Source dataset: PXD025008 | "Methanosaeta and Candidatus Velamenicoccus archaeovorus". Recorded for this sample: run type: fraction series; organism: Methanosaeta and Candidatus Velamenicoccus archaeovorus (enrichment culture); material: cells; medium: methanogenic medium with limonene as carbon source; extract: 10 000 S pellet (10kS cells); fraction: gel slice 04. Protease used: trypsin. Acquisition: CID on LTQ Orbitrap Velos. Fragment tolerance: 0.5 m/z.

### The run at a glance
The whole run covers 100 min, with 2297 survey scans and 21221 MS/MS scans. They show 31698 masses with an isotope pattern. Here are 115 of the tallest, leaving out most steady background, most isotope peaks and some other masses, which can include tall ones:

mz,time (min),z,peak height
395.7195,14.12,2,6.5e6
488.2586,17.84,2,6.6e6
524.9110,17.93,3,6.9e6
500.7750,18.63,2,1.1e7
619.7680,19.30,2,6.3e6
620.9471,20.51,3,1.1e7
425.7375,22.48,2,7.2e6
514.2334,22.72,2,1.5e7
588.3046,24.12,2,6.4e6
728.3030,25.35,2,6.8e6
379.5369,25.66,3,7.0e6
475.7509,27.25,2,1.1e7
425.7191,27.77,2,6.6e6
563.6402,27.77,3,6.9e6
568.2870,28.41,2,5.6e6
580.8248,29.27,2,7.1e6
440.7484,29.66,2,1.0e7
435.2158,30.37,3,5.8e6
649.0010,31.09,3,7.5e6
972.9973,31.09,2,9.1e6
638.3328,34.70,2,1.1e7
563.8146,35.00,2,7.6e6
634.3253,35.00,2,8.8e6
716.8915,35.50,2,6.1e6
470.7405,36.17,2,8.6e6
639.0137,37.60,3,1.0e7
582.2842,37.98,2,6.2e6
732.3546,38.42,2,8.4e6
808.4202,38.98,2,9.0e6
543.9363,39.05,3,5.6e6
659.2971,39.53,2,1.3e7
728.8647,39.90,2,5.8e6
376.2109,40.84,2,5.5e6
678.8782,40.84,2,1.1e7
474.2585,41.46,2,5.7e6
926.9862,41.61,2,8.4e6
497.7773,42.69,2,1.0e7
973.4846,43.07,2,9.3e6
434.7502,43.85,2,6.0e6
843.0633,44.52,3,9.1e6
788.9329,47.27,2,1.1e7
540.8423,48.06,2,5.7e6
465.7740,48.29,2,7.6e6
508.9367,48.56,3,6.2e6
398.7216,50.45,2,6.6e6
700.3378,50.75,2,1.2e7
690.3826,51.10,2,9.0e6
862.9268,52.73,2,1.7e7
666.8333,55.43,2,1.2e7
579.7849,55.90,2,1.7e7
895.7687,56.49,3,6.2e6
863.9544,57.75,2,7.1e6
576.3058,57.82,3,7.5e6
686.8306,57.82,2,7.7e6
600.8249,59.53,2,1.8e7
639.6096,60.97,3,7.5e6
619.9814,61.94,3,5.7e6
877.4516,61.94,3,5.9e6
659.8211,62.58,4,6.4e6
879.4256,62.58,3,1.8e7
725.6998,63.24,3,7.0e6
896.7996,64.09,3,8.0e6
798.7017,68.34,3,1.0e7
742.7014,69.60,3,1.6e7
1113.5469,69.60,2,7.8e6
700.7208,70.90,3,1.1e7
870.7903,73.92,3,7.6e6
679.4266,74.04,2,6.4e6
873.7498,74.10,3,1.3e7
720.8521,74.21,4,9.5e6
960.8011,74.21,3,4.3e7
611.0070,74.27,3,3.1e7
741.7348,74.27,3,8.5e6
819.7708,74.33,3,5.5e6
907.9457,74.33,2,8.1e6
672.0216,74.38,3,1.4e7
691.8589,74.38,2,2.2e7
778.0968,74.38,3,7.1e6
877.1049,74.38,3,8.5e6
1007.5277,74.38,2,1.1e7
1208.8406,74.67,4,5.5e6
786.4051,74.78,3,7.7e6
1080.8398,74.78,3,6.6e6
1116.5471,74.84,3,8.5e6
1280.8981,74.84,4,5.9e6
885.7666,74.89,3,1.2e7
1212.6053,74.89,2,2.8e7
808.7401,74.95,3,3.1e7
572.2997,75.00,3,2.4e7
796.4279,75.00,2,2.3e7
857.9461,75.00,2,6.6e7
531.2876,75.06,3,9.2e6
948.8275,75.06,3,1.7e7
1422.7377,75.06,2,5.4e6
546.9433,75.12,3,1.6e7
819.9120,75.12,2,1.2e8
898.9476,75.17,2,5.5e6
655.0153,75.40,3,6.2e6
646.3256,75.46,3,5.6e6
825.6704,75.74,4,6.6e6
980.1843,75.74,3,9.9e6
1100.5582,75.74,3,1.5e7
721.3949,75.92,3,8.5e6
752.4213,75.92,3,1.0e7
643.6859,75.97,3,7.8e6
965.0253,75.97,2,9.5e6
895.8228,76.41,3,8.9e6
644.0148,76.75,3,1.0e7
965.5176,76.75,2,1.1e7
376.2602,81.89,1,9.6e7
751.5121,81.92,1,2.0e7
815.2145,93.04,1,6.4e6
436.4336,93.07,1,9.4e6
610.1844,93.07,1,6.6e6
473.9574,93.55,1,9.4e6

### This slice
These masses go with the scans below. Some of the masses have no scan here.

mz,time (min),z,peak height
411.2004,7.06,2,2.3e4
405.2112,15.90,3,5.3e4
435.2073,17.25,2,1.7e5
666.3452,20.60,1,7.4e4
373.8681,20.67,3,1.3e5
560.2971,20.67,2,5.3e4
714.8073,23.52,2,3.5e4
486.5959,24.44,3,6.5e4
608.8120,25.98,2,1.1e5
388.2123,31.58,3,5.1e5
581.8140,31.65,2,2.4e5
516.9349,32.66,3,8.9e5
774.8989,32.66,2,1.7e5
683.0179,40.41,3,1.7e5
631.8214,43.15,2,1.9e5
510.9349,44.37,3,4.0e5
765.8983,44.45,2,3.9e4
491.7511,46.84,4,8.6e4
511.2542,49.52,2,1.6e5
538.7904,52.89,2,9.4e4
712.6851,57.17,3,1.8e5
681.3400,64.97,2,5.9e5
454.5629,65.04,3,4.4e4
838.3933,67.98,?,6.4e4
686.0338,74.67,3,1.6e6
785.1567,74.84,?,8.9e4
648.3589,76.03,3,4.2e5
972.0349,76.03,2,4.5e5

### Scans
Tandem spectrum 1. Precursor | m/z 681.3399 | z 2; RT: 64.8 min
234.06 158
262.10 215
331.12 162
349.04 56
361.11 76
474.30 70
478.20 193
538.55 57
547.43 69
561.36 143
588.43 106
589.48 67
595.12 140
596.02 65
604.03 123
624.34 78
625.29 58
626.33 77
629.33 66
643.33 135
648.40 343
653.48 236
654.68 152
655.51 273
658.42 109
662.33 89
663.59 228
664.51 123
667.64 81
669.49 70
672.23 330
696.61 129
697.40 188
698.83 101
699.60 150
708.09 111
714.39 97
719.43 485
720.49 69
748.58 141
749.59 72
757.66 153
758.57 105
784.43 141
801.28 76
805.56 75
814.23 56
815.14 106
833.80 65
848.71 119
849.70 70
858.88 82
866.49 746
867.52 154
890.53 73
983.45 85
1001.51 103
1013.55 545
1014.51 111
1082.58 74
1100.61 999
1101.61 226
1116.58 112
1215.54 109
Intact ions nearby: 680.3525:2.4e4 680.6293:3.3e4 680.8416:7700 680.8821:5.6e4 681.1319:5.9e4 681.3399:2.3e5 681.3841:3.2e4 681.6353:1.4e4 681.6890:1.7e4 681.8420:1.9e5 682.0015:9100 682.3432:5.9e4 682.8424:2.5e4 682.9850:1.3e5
Potential peptides:
- NFSFFASSLDVK | 99%
Peaks accounted for: {"234.06": "a2", "262.10": "b2", "331.12": "b3-H2O", "349.04": "b3", "361.11": "y3", "474.30": "y4", "478.20": "b4-H2O", "561.36": "y5", "624.34": "y11++", "626.33": "b5-NH3", "643.33": "b5", "648.40": "y6", "672.23": "prec-H2O++", "697.40": "b6-NH3", "714.39": "b6", "719.43": "y7", "720.49": "y7 13C", "784.43": "b7-NH3", "801.28": "b7", "866.49": "y8", "867.52": "y8 13C", "983.45": "b9-H2O", "1001.51": "b9", "1013.55": "y9", "1014.51": "y9 13C", "1082.58": "y10-H2O", "1100.61": "y10", "1101.61": "y10 13C", "1116.58": "b10", "1215.54": "b11"}

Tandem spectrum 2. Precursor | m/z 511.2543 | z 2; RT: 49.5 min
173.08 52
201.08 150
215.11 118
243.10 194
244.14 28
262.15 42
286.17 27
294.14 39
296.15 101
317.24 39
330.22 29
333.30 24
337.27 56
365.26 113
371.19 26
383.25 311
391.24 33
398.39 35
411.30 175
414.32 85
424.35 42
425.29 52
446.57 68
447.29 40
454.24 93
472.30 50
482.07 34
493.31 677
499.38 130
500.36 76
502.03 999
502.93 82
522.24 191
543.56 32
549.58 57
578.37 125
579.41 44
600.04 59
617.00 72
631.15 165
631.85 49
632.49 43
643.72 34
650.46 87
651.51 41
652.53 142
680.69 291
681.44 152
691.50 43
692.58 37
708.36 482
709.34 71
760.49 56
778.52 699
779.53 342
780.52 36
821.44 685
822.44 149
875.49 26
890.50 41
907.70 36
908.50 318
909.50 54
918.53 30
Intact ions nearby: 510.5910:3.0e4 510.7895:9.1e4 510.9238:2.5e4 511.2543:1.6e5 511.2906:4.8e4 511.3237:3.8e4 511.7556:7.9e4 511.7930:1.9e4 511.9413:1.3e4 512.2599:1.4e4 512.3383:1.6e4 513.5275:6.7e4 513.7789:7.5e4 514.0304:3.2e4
Potential peptides:
- ISLWMEDK | 99%
Peaks accounted for: {"173.08": "a2", "201.08": "b2", "262.15": "y2", "286.17": "a3", "296.15": "b3-H2O", "391.24": "y3", "411.30": "y6++", "472.30": "a4", "500.36": "b4", "502.03": "prec-H2O++", "522.24": "y4", "708.36": "y5", "709.34": "y5 13C", "760.49": "b6", "821.44": "y6", "822.44": "y6 13C", "875.49": "b7", "890.50": "y7-H2O", "908.50": "y7", "909.50": "y7 13C"}

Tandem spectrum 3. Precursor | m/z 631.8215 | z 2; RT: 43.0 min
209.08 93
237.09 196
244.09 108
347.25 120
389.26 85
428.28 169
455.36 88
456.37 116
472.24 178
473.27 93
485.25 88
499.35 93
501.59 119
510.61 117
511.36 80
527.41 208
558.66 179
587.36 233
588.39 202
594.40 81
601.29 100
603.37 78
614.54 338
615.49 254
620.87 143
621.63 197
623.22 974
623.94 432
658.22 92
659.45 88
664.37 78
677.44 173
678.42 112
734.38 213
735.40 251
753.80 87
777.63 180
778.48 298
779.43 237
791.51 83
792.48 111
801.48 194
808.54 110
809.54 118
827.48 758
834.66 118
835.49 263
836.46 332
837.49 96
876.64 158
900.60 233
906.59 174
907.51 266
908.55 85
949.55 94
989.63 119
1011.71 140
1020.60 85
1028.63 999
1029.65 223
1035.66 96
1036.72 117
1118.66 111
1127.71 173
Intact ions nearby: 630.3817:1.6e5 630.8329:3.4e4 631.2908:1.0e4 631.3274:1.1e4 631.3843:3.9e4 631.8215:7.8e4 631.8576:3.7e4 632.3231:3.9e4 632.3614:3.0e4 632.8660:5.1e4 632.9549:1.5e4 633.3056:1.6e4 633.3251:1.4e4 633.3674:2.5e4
Potential peptides:
- SGVIATFDPARE | 99%
Peaks accounted for: {"244.09": "b3", "428.28": "b5", "472.24": "y4", "587.36": "y5", "623.22": "prec-H2O++", "734.38": "y6", "791.51": "b8", "835.49": "y7", "906.59": "y8", "1118.66": "y10"}

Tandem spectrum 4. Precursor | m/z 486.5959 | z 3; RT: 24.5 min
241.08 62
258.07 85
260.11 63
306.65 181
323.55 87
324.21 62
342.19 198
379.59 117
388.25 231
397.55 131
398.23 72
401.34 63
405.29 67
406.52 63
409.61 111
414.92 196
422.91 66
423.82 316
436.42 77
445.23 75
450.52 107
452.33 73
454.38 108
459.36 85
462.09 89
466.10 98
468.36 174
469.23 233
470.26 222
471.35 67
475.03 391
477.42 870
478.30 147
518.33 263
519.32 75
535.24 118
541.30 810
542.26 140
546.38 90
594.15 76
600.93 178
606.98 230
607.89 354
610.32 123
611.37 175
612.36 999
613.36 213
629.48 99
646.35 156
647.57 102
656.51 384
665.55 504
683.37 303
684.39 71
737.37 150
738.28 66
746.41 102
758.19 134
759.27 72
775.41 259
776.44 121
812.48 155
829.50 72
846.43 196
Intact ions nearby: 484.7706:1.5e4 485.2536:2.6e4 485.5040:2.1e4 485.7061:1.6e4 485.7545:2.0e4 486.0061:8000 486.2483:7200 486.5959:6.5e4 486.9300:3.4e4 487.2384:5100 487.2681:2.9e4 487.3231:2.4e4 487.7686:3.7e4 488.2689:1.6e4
Potential peptides:
- KEFLQEAAGTHVK | 99%
Peaks accounted for: {"241.08": "b2-NH3", "258.07": "b2", "306.65": "y6++", "342.19": "y7++", "388.25": "b6++ or b3-NH3", "405.29": "b3", "414.92": "b7-H2O++", "423.82": "b7++", "459.36": "b8++", "518.33": "b4", "519.32": "b4 13C", "541.30": "y5", "542.26": "y5 13C", "600.93": "y11++", "606.98": "b11++", "612.36": "y6", "613.36": "y6 13C", "646.35": "b5", "656.51": "b12++", "665.55": "y12++", "683.37": "y7", "684.39": "y7 13C", "775.41": "b6", "776.44": "b6 13C", "812.48": "y8", "829.50": "b7-NH3", "846.43": "b7"}

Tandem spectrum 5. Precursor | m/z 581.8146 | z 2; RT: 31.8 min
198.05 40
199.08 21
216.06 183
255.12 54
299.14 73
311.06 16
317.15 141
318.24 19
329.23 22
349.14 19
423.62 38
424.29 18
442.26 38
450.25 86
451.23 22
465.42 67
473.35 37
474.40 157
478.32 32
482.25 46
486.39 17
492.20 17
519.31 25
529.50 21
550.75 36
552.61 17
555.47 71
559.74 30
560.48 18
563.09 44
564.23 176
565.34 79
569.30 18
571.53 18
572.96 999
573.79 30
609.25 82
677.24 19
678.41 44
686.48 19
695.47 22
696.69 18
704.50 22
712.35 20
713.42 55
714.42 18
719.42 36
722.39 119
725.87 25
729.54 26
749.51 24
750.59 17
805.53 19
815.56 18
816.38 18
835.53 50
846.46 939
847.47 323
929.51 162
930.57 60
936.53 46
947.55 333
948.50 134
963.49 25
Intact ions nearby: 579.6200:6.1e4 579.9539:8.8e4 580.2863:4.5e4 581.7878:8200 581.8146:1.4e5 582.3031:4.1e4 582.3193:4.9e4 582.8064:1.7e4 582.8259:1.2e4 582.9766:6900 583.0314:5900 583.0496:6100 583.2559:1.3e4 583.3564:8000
Potential peptides:
- SKTPALDAFGR | 99%
Peaks accounted for: {"198.05": "b2-H2O", "216.06": "b2", "299.14": "b3-H2O", "317.15": "b3", "450.25": "y4", "451.23": "y4 13C", "474.40": "y9++", "572.96": "prec-H2O++", "678.41": "y6", "695.47": "b7-H2O", "713.42": "b7", "714.42": "b7 13C", "749.51": "y7", "846.46": "y8", "847.47": "y8 13C", "929.51": "y9-H2O", "947.55": "y9", "948.50": "y9 13C"}

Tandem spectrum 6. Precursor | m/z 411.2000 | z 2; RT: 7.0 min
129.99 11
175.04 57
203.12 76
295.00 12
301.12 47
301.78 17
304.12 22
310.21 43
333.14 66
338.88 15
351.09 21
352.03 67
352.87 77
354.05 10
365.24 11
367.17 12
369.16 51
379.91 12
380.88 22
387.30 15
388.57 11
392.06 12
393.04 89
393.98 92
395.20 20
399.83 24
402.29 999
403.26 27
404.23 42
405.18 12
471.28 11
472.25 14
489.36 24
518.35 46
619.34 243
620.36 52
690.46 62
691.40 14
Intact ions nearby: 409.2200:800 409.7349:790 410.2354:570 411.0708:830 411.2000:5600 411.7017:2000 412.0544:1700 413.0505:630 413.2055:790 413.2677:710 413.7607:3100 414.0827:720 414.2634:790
Potential peptides:
- MATNASAR | 99%
Peaks accounted for: {"203.12": "b2", "304.12": "b3", "310.21": "y6++", "333.14": "y3", "402.29": "prec-H2O++", "404.23": "y4", "405.18": "y4 13C", "489.36": "b5", "518.35": "y5", "619.34": "y6", "620.36": "y6 13C", "690.46": "y7", "691.40": "y7 13C"}

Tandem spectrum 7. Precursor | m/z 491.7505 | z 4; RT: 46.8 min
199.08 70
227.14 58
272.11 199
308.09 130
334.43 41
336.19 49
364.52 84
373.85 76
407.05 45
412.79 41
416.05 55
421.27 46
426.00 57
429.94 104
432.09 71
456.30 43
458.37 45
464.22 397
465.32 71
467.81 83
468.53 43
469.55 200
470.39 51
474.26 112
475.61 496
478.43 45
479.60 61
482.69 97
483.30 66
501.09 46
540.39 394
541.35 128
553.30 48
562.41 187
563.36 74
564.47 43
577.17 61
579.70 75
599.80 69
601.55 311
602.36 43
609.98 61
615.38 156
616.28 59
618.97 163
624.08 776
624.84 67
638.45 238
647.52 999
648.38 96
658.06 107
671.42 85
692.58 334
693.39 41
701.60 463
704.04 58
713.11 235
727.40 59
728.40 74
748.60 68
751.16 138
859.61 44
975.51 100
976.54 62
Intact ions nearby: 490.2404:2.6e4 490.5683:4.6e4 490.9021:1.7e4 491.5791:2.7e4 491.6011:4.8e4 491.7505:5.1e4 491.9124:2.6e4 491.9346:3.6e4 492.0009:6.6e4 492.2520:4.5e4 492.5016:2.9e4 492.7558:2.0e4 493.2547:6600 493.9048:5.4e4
Potential peptides:
- KGGILAMGLDKDDSVMDAK | 99%
Peaks accounted for: {"421.27": "b9++", "464.22": "y4", "465.32": "y4 13C", "475.61": "y13+++", "540.39": "b6", "541.35": "b6 13C", "562.41": "y10++", "618.97": "y11++", "638.45": "y12-H2O++", "647.52": "y12++", "658.06": "b13++", "671.42": "b7", "692.58": "b14-H2O++", "701.60": "b14++", "713.11": "y13++", "728.40": "b8", "748.60": "y14++", "751.16": "b15++"}

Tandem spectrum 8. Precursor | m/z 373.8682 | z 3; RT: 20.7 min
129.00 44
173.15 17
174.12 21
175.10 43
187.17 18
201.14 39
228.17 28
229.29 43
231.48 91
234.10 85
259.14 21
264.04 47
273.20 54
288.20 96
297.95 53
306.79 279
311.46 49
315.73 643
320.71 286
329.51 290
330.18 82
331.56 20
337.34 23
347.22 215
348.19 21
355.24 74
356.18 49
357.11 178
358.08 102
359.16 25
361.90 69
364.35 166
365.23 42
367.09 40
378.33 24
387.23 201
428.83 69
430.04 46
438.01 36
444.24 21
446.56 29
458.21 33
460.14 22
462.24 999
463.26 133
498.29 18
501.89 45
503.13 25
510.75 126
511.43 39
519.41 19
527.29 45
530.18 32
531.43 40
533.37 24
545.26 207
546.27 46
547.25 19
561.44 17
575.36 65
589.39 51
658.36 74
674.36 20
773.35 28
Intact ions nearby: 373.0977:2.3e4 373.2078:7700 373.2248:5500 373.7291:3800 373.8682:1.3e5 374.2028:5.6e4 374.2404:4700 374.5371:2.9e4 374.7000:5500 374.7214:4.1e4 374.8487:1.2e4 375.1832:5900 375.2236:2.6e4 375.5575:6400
Potential peptides:
- KLDTSIDEAK | 99%
Peaks accounted for: {"201.14": "y2-NH3", "273.20": "b5++", "288.20": "y5++", "320.71": "b6-H2O++", "329.51": "b6++", "347.22": "y3", "357.11": "b3", "387.23": "b7++", "444.24": "y4-H2O", "458.21": "b4", "462.24": "y4", "463.26": "y4 13C", "527.29": "b5-H2O", "545.26": "b5", "546.27": "b5 13C", "575.36": "y5", "658.36": "b6", "773.35": "b7"}

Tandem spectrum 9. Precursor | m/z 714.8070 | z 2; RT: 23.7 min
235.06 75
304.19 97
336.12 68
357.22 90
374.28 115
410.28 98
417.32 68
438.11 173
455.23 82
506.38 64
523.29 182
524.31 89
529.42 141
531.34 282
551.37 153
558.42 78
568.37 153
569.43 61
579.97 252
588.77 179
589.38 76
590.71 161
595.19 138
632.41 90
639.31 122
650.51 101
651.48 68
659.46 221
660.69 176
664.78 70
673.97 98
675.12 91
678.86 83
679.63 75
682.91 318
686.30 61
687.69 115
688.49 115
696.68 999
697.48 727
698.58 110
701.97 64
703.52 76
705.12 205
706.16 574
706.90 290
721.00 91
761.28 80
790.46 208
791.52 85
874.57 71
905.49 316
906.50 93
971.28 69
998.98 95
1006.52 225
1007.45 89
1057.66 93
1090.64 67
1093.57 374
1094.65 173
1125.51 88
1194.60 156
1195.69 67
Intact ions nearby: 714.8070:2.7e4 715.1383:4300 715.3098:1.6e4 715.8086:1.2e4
Potential peptides:
- M[Oxidation]STSTDMQNIER | 99%
Peaks accounted for: {"235.06": "b2", "304.19": "y2", "336.12": "b3", "417.32": "y3", "506.38": "b5-H2O", "524.31": "b5", "531.34": "y4", "639.31": "b6", "659.46": "y5", "706.16": "prec-H2O++", "790.46": "y6", "791.52": "y6 13C", "905.49": "y7", "906.50": "y7 13C", "1006.52": "y8", "1007.45": "y8 13C", "1093.57": "y9", "1094.65": "y9 13C", "1125.51": "b10", "1194.60": "y10", "1195.69": "y10 13C"}

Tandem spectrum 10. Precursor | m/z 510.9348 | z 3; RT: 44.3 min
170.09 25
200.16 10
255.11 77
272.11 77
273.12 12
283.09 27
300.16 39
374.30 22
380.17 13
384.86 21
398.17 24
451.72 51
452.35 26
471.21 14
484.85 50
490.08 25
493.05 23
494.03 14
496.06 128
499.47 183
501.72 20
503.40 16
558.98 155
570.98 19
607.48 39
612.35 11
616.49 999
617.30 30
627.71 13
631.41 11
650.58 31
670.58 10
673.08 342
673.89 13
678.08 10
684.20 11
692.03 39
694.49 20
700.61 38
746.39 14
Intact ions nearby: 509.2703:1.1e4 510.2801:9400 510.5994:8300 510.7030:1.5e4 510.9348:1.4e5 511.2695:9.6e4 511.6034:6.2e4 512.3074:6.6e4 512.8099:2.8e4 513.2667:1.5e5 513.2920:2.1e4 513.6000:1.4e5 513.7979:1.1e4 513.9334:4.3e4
Potential peptides:
- WLDTIRDQEGGLK | 99%
Peaks accounted for: {"272.11": "a2", "374.30": "y4", "451.72": "y8++", "499.47": "y9-H2O++", "558.98": "y10++", "616.49": "y11++", "673.08": "y12++"}

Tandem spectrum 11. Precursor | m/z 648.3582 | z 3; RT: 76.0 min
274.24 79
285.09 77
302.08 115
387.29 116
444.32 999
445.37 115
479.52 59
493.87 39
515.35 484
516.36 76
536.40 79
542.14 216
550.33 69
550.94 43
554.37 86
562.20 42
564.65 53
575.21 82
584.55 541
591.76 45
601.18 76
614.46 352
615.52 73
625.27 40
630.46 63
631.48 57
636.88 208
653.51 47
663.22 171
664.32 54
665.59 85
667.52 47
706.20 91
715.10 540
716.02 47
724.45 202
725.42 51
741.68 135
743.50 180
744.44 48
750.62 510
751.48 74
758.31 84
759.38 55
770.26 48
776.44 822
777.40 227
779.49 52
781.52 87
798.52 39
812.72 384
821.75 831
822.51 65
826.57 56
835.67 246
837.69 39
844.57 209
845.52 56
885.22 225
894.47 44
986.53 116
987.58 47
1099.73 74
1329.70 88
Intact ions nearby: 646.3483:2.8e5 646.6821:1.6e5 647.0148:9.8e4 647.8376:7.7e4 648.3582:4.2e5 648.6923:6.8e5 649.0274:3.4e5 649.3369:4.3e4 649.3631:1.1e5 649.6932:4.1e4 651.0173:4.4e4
Potential peptides:
- WDPYTLPILTEVAGIVR | 99%
Peaks accounted for: {"274.24": "y2", "302.08": "b2", "387.29": "y3", "444.32": "y4", "445.37": "y4 13C", "479.52": "y9++", "493.87": "b8++", "515.35": "y5", "516.36": "y5 13C", "550.33": "b9++", "562.20": "b4", "584.55": "y11++", "614.46": "y6", "615.52": "y6 13C", "663.22": "b5", "664.32": "b5 13C", "665.59": "b11++", "715.10": "b12++", "741.68": "b13-H2O++", "743.50": "y7", "744.44": "y7 13C", "750.62": "b13++", "758.31": "b6-H2O", "776.44": "b6", "777.40": "b6 13C", "812.72": "y15-H2O++", "821.75": "y15++", "835.67": "b15++", "844.57": "y8", "845.52": "y8 13C", "885.22": "b16++", "986.53": "b8", "987.58": "b8 13C", "1099.73": "b9", "1329.70": "b11"}

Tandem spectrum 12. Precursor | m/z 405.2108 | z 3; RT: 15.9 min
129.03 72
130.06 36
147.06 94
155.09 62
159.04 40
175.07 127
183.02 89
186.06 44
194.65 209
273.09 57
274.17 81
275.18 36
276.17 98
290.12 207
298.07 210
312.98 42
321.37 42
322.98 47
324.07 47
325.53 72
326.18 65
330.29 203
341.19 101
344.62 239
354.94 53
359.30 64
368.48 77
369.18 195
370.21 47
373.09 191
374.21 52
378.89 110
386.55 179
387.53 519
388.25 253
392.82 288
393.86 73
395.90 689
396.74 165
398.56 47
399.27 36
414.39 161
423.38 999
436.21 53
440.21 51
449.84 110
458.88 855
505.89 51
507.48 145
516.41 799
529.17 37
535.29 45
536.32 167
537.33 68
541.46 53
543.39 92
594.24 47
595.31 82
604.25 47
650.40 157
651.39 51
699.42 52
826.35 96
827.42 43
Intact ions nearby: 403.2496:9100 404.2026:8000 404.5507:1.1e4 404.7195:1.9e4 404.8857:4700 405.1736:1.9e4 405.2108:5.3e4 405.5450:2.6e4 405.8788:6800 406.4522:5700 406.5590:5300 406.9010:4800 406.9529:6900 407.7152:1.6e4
Potential peptides:
- [Gln->pyro-Glu]-QADAADRDLKK | 99%
Peaks accounted for: {"147.06": "y1", "155.09": "a2", "183.02": "b2", "194.65": "y3++", "298.07": "b3", "330.29": "y5++", "341.19": "a4", "344.62": "y9+++", "369.18": "b4", "378.89": "y6-H2O++", "387.53": "y6++", "388.25": "y3", "423.38": "y7++", "440.21": "b5", "449.84": "y8-H2O++", "458.88": "y8++", "507.48": "y9-H2O++", "516.41": "y9++", "826.35": "b8", "827.42": "b8 13C"}

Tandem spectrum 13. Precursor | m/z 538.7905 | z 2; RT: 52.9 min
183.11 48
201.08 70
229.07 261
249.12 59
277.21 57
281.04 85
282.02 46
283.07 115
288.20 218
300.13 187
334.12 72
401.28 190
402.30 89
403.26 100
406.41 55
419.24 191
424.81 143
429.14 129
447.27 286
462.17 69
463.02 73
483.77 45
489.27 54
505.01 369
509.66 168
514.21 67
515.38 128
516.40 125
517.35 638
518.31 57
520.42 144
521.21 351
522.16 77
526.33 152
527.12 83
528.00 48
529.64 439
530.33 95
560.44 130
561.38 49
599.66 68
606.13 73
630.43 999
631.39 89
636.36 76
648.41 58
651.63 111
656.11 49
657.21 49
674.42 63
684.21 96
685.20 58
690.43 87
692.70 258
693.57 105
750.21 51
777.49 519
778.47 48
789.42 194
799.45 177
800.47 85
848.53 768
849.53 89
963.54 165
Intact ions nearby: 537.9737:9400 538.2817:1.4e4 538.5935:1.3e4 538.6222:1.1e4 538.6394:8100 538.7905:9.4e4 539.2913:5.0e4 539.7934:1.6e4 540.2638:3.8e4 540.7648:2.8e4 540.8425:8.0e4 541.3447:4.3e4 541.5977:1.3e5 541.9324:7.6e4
Potential peptides:
- IDAFLNDLR | 99%
Peaks accounted for: {"201.08": "a2", "229.07": "b2", "288.20": "y2", "300.13": "b3", "403.26": "y3", "419.24": "a4", "424.81": "y7++", "447.27": "b4", "517.35": "y4", "518.31": "y4 13C", "529.64": "prec-H2O++", "560.44": "b5", "561.38": "b5 13C", "630.43": "y5", "631.39": "y5 13C", "674.42": "b6", "777.49": "y6", "778.47": "y6 13C", "789.42": "b7", "848.53": "y7", "849.53": "y7 13C", "963.54": "y8"}

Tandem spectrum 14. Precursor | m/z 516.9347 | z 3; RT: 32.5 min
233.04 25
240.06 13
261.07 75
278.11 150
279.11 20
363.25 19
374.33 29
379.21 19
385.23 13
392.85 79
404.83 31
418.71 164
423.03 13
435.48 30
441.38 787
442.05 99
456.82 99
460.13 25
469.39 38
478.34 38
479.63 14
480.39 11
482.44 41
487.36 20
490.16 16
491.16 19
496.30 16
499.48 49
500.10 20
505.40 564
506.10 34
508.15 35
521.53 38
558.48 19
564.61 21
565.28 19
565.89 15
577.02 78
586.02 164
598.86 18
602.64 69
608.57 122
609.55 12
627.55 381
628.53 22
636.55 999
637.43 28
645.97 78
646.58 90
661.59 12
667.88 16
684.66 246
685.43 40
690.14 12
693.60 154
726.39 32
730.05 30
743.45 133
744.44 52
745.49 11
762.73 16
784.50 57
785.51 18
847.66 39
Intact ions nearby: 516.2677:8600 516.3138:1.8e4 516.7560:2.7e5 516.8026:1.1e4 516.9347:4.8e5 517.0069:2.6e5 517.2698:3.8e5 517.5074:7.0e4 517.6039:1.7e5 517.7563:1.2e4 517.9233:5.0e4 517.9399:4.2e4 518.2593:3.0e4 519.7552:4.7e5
Potential peptides:
- YNTEEKPEAILGGK | 99%
Peaks accounted for: {"278.11": "b2", "374.33": "y4", "392.85": "y8++", "418.71": "y12-H2O+++", "456.82": "y9++", "469.39": "y5-H2O", "487.36": "y5", "508.15": "b4", "521.53": "y10++", "586.02": "y11++", "627.55": "y12-H2O++", "636.55": "y12++", "684.66": "y13-H2O++ or y13-NH3++", "693.60": "y13++", "784.50": "y8", "785.51": "y8 13C"}

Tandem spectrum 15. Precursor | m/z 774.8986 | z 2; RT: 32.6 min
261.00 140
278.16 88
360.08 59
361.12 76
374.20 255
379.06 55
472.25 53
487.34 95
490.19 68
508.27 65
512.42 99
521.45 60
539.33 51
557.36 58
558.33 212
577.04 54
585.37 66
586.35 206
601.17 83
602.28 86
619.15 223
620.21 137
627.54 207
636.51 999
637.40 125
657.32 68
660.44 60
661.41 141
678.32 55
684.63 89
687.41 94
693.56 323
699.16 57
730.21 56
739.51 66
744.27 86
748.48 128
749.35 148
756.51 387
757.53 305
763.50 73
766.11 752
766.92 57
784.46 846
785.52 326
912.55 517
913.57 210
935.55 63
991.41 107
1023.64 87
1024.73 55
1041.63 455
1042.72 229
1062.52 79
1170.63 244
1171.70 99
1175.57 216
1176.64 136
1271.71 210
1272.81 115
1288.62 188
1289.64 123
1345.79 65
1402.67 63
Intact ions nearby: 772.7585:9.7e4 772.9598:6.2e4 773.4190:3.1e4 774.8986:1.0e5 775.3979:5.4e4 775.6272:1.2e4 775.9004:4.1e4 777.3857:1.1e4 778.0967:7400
Same neutral mass as scan 14, at another charge and at about the same time. The peaks in common include that scan's b2, b4, y4, y5, y8, y10++, y12++ and y13++.
Potential peptides:
- YNTEEKPEAILGGK | 99%
Peaks accounted for: {"261.00": "b2-NH3 or y3", "278.16": "b2", "361.12": "b3-H2O", "374.20": "y4", "379.06": "b3", "487.34": "y5", "490.19": "b4-H2O", "508.27": "b4", "512.42": "y10-H2O++", "521.45": "y10++", "558.33": "y6", "619.15": "b5-H2O", "627.54": "y12-H2O++", "636.51": "y12++", "687.41": "y7", "693.56": "y13++", "766.11": "prec-H2O++", "784.46": "y8", "785.52": "y8 13C", "912.55": "y9", "913.57": "y9 13C", "991.41": "b8", "1023.64": "y10-H2O", "1024.73": "y10-H2O 13C", "1041.63": "y10", "1042.72": "y10 13C", "1062.52": "b9", "1170.63": "y11", "1171.70": "y11 13C", "1175.57": "b10", "1176.64": "b10 13C", "1271.71": "y12", "1272.81": "y12 13C", "1288.62": "b11", "1289.64": "b11 13C", "1345.79": "b12", "1402.67": "b13"}

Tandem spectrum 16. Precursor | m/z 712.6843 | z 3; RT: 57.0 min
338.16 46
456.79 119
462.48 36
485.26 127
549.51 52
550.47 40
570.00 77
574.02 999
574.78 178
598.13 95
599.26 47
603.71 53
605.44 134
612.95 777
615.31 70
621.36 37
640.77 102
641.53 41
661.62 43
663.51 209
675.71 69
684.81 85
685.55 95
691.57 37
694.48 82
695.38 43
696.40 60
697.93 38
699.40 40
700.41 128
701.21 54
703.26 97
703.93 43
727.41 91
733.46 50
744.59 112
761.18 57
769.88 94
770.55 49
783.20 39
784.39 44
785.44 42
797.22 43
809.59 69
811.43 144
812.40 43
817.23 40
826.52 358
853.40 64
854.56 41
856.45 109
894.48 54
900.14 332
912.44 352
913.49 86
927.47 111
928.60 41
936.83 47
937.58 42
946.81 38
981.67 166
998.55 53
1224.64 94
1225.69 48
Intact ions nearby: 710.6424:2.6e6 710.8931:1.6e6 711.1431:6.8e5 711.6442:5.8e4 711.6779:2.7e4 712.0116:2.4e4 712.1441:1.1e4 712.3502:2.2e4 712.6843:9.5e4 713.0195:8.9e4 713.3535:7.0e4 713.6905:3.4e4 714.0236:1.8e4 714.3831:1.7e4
Potential peptides:
- MRPTEPVTPEAAEELFYR | 99%
Peaks accounted for: {"338.16": "y2", "456.79": "b8++", "485.26": "y3", "570.00": "b10++", "605.44": "b11++", "612.95": "y10++", "615.31": "b5", "640.77": "b12++", "663.51": "y11++", "727.41": "y5", "769.88": "b14++", "811.43": "b7", "812.40": "b7 13C", "826.52": "b15++", "856.45": "y6", "894.48": "b8-H2O", "900.14": "b16++", "912.44": "b8", "913.49": "b8 13C", "927.47": "y7", "928.60": "y7 13C", "981.67": "b17++", "998.55": "y8", "1224.64": "y10", "1225.69": "y10 13C"}

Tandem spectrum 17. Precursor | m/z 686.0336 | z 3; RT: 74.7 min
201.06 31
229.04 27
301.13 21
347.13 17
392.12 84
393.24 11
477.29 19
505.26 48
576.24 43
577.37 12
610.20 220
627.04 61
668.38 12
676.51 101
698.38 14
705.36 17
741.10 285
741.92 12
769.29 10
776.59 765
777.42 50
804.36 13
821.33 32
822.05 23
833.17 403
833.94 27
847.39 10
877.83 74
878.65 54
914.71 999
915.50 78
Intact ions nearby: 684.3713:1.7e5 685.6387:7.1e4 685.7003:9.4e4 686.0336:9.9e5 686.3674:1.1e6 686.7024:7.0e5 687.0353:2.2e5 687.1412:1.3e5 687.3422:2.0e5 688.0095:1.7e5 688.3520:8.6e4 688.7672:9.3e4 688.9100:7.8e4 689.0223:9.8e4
Potential peptides:
- DIYLAEVDIAALAAPAHFR | 99%
Peaks accounted for: {"201.06": "a2", "229.04": "b2", "392.12": "b3", "393.24": "b3 13C", "505.26": "b4", "576.24": "b5", "577.37": "b5 13C", "610.20": "y17+++ or y5-NH3", "627.04": "y12++", "676.51": "y13++", "741.10": "y14++", "776.59": "y15++", "804.36": "b7", "833.17": "y16++", "914.71": "y17++"}

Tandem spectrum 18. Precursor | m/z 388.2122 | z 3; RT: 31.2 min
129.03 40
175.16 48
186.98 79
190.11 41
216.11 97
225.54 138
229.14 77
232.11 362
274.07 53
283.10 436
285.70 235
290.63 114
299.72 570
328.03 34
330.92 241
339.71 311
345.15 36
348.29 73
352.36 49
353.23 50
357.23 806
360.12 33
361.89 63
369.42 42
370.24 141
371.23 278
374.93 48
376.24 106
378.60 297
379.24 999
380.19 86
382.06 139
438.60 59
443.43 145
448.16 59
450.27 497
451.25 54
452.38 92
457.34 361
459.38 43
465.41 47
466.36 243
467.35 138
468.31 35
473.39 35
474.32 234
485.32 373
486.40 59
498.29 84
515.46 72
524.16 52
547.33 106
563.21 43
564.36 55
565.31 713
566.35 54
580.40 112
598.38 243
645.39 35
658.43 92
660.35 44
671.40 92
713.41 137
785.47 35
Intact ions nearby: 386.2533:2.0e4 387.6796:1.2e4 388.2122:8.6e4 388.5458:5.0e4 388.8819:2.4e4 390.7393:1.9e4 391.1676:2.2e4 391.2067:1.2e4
Same neutral mass as scan 5, at another charge. Shared peaks include scan 5's b2, b7, y4 and y9++.
Potential peptides:
- SKTPALDAFGR | 99%
Peaks accounted for: {"175.16": "y1", "190.11": "y3++", "216.11": "b2", "232.11": "y2", "283.10": "y5++", "299.72": "b6++", "330.92": "y6-H2O++", "339.71": "y6++", "357.23": "b7++", "379.24": "y3", "380.19": "y3 13C", "450.27": "y4", "451.25": "y4 13C", "466.36": "b9++", "474.32": "y9++", "485.32": "b5", "486.40": "b5 13C", "547.33": "y5-H2O", "565.31": "y5", "566.35": "y5 13C", "580.40": "b6-H2O", "598.38": "b6", "660.35": "y6-H2O", "713.41": "b7"}

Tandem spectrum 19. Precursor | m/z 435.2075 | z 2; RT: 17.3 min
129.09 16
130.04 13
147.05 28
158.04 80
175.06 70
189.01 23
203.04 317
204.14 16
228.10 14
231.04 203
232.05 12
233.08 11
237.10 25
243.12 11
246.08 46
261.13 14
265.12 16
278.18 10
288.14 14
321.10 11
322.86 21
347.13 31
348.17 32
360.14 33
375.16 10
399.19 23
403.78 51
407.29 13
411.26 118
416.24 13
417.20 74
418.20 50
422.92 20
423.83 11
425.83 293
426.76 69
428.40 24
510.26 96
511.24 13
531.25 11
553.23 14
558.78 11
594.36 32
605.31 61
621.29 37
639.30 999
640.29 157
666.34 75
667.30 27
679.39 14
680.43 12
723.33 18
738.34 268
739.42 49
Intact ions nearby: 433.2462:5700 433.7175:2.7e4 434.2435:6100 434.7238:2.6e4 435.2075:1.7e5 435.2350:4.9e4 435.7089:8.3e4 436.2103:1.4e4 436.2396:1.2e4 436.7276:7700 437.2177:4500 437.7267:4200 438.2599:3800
Potential peptides:
- MVEYAEK | 99%
Peaks accounted for: {"147.05": "y1", "203.04": "a2", "231.04": "b2", "347.13": "y3", "360.14": "b3", "510.26": "y4", "511.24": "y4 13C", "594.36": "b5", "621.29": "y5-H2O", "639.30": "y5", "640.29": "y5 13C", "738.34": "y6", "739.42": "y6 13C"}

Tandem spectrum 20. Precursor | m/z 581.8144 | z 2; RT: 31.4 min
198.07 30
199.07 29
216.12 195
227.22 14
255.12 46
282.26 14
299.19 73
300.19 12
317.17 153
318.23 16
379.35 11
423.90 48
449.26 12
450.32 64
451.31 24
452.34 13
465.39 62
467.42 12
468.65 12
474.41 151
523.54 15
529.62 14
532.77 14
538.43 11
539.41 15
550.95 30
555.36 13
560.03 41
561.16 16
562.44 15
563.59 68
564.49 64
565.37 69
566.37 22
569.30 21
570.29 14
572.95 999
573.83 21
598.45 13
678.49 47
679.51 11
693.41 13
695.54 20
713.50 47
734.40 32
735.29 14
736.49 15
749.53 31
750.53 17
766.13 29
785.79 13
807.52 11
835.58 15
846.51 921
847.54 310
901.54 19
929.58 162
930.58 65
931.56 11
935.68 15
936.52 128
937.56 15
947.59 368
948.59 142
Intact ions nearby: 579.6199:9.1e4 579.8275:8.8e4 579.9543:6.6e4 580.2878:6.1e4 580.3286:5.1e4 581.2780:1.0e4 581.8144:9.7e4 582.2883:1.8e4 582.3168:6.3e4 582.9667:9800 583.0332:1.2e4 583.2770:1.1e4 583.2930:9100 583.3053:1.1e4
Same precursor as scan 5 and at about the same time. The peaks in common include scan 5's b3, b7, y4, y6, y7, y8, y9 and y9++.
Potential peptides:
- SKTPALDAFGR | 99%
Peaks accounted for: {"198.07": "b2-H2O", "216.12": "b2", "299.19": "b3-H2O", "317.17": "b3", "423.90": "y8++", "450.32": "y4", "451.31": "y4 13C", "474.41": "y9++", "565.37": "y5", "566.37": "y5 13C", "572.95": "prec-H2O++", "678.49": "y6", "679.51": "y6 13C", "713.50": "b7", "749.53": "y7", "750.53": "y7 13C", "846.51": "y8", "847.54": "y8 13C", "929.58": "y9-H2O", "947.59": "y9", "948.59": "y9 13C"}

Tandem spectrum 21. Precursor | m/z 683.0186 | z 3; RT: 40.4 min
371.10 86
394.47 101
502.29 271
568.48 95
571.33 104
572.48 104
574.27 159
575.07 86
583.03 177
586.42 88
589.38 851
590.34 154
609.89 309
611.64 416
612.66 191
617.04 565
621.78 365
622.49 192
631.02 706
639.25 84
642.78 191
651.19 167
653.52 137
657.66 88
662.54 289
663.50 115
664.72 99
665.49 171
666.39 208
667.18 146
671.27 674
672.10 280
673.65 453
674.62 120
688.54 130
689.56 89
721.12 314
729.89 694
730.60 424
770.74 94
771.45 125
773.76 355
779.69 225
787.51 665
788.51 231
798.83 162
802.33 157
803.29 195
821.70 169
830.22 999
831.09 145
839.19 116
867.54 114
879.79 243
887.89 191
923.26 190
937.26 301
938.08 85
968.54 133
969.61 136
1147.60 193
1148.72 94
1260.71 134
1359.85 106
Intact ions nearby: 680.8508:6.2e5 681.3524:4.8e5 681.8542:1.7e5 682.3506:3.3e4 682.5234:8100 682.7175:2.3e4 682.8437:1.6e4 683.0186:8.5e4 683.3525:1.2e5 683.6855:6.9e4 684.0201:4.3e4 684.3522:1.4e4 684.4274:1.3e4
Potential peptides:
- DSSVTVSAERDIVVSNNVR | 99%
Peaks accounted for: {"394.47": "y7++", "502.29": "y4", "571.33": "b6-H2O or y5-H2O", "574.27": "b11++", "586.42": "y10++", "589.38": "y5 or b6", "631.02": "b12++", "651.19": "y11++", "688.54": "y6", "721.12": "b14-H2O++ or y13-H2O++", "729.89": "b14++ or y13++", "773.76": "b15++", "779.69": "y14++", "787.51": "y7", "788.51": "y7 13C", "830.22": "y15++", "879.79": "y16++", "923.26": "y17++", "937.26": "b18++", "1147.60": "b11", "1148.72": "b11 13C", "1260.71": "b12", "1359.85": "b13"}

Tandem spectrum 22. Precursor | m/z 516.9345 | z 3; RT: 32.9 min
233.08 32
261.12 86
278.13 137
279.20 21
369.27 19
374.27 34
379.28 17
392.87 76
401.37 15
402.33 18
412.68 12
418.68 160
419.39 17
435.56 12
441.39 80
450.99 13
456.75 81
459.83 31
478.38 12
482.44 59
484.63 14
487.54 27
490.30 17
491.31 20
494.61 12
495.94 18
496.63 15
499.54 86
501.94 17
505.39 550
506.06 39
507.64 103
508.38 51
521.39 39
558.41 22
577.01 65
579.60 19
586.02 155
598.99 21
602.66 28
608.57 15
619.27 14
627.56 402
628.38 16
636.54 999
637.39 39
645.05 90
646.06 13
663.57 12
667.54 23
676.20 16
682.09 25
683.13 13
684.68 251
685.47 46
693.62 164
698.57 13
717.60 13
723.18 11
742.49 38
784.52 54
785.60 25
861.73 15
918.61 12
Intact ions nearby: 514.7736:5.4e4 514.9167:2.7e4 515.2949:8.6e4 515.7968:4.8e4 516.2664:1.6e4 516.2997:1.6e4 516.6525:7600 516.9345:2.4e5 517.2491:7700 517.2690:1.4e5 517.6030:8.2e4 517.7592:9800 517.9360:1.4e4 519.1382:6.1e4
The same precursor as scan 14 and at about the same time. Recurring here: that scan's y4, y8, y8++, y9++, y10++, y11++, y12++ and y13++.
Potential peptides:
- YNTEEKPEAILGGK | 99%
Peaks accounted for: {"261.12": "y3", "278.13": "b2", "374.27": "y4", "392.87": "y8++", "456.75": "y9++", "491.31": "b4-NH3", "508.38": "b4", "521.39": "y10++", "558.41": "y6", "586.02": "y11++", "627.56": "y12-H2O++", "636.54": "y12++", "645.05": "b11++", "684.68": "y13-H2O++", "693.62": "y13++", "784.52": "y8", "785.60": "y8 13C"}

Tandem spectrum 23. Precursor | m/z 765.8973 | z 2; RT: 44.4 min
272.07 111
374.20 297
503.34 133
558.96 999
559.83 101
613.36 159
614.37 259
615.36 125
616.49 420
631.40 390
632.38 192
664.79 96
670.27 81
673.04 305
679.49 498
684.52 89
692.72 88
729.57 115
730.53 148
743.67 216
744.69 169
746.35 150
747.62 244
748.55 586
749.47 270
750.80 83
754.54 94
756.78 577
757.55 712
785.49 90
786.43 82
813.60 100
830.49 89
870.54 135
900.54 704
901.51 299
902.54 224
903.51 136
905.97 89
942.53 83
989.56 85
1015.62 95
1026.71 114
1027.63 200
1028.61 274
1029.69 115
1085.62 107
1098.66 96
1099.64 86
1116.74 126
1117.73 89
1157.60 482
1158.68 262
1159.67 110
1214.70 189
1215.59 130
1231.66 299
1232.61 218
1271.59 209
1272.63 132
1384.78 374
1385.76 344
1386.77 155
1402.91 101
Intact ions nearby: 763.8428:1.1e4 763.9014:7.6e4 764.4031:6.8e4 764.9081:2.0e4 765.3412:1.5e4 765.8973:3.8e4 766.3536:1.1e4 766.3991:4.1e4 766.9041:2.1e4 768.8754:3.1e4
Same neutral mass as scan 10, at another charge and at about the same time. Shared peaks include that scan's y4, y10++, y11++ and y12++.
Potential peptides:
- WLDTIRDQEGGLK | 99%
Peaks accounted for: {"374.20": "y4", "503.34": "y5", "558.96": "y10++", "613.36": "y6-H2O", "614.37": "y6-NH3", "615.36": "y6-NH3 13C", "616.49": "y11++", "631.40": "y6", "632.38": "y6 13C", "673.04": "y12++", "746.35": "y7", "756.78": "prec-H2O++", "785.49": "b6", "900.54": "b7", "901.51": "b7 13C", "902.54": "y8", "903.51": "y8 13C", "1015.62": "y9", "1028.61": "b8", "1029.69": "b8 13C", "1098.66": "y10-H2O", "1116.74": "y10", "1117.73": "y10 13C", "1157.60": "b9", "1158.68": "b9 13C", "1214.70": "b10 or y11-NH3", "1231.66": "y11", "1232.61": "y11 13C", "1271.59": "b11", "1272.63": "b11 13C", "1384.78": "b12", "1385.76": "b12 13C"}

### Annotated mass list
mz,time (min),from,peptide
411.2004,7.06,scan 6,MATNASAR
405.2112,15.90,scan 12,[Gln->pyro-Glu]-QADAADRDLKK
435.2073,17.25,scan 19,MVEYAEK
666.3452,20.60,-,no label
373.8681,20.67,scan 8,KLDTSIDEAK
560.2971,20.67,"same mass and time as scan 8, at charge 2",KLDTSIDEAK
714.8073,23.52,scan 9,M[Oxidation]STSTDMQNIER
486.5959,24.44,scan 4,KEFLQEAAGTHVK
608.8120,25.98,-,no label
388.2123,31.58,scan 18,SKTPALDAFGR
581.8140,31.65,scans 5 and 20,SKTPALDAFGR
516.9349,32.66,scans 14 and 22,YNTEEKPEAILGGK
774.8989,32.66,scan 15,YNTEEKPEAILGGK
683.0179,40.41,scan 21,DSSVTVSAERDIVVSNNVR
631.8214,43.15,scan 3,SGVIATFDPARE
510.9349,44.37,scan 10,WLDTIRDQEGGLK
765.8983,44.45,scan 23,WLDTIRDQEGGLK
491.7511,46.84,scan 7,KGGILAMGLDKDDSVMDAK
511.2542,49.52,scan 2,ISLWMEDK
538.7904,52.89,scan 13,IDAFLNDLR
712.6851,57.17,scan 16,MRPTEPVTPEAAEELFYR
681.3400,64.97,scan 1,NFSFFASSLDVK
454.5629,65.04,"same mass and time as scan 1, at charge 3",NFSFFASSLDVK
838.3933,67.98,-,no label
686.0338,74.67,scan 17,DIYLAEVDIAALAAPAHFR
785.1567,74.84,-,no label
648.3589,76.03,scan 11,WDPYTLPILTEVAGIVR
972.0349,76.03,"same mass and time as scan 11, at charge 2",WDPYTLPILTEVAGIVR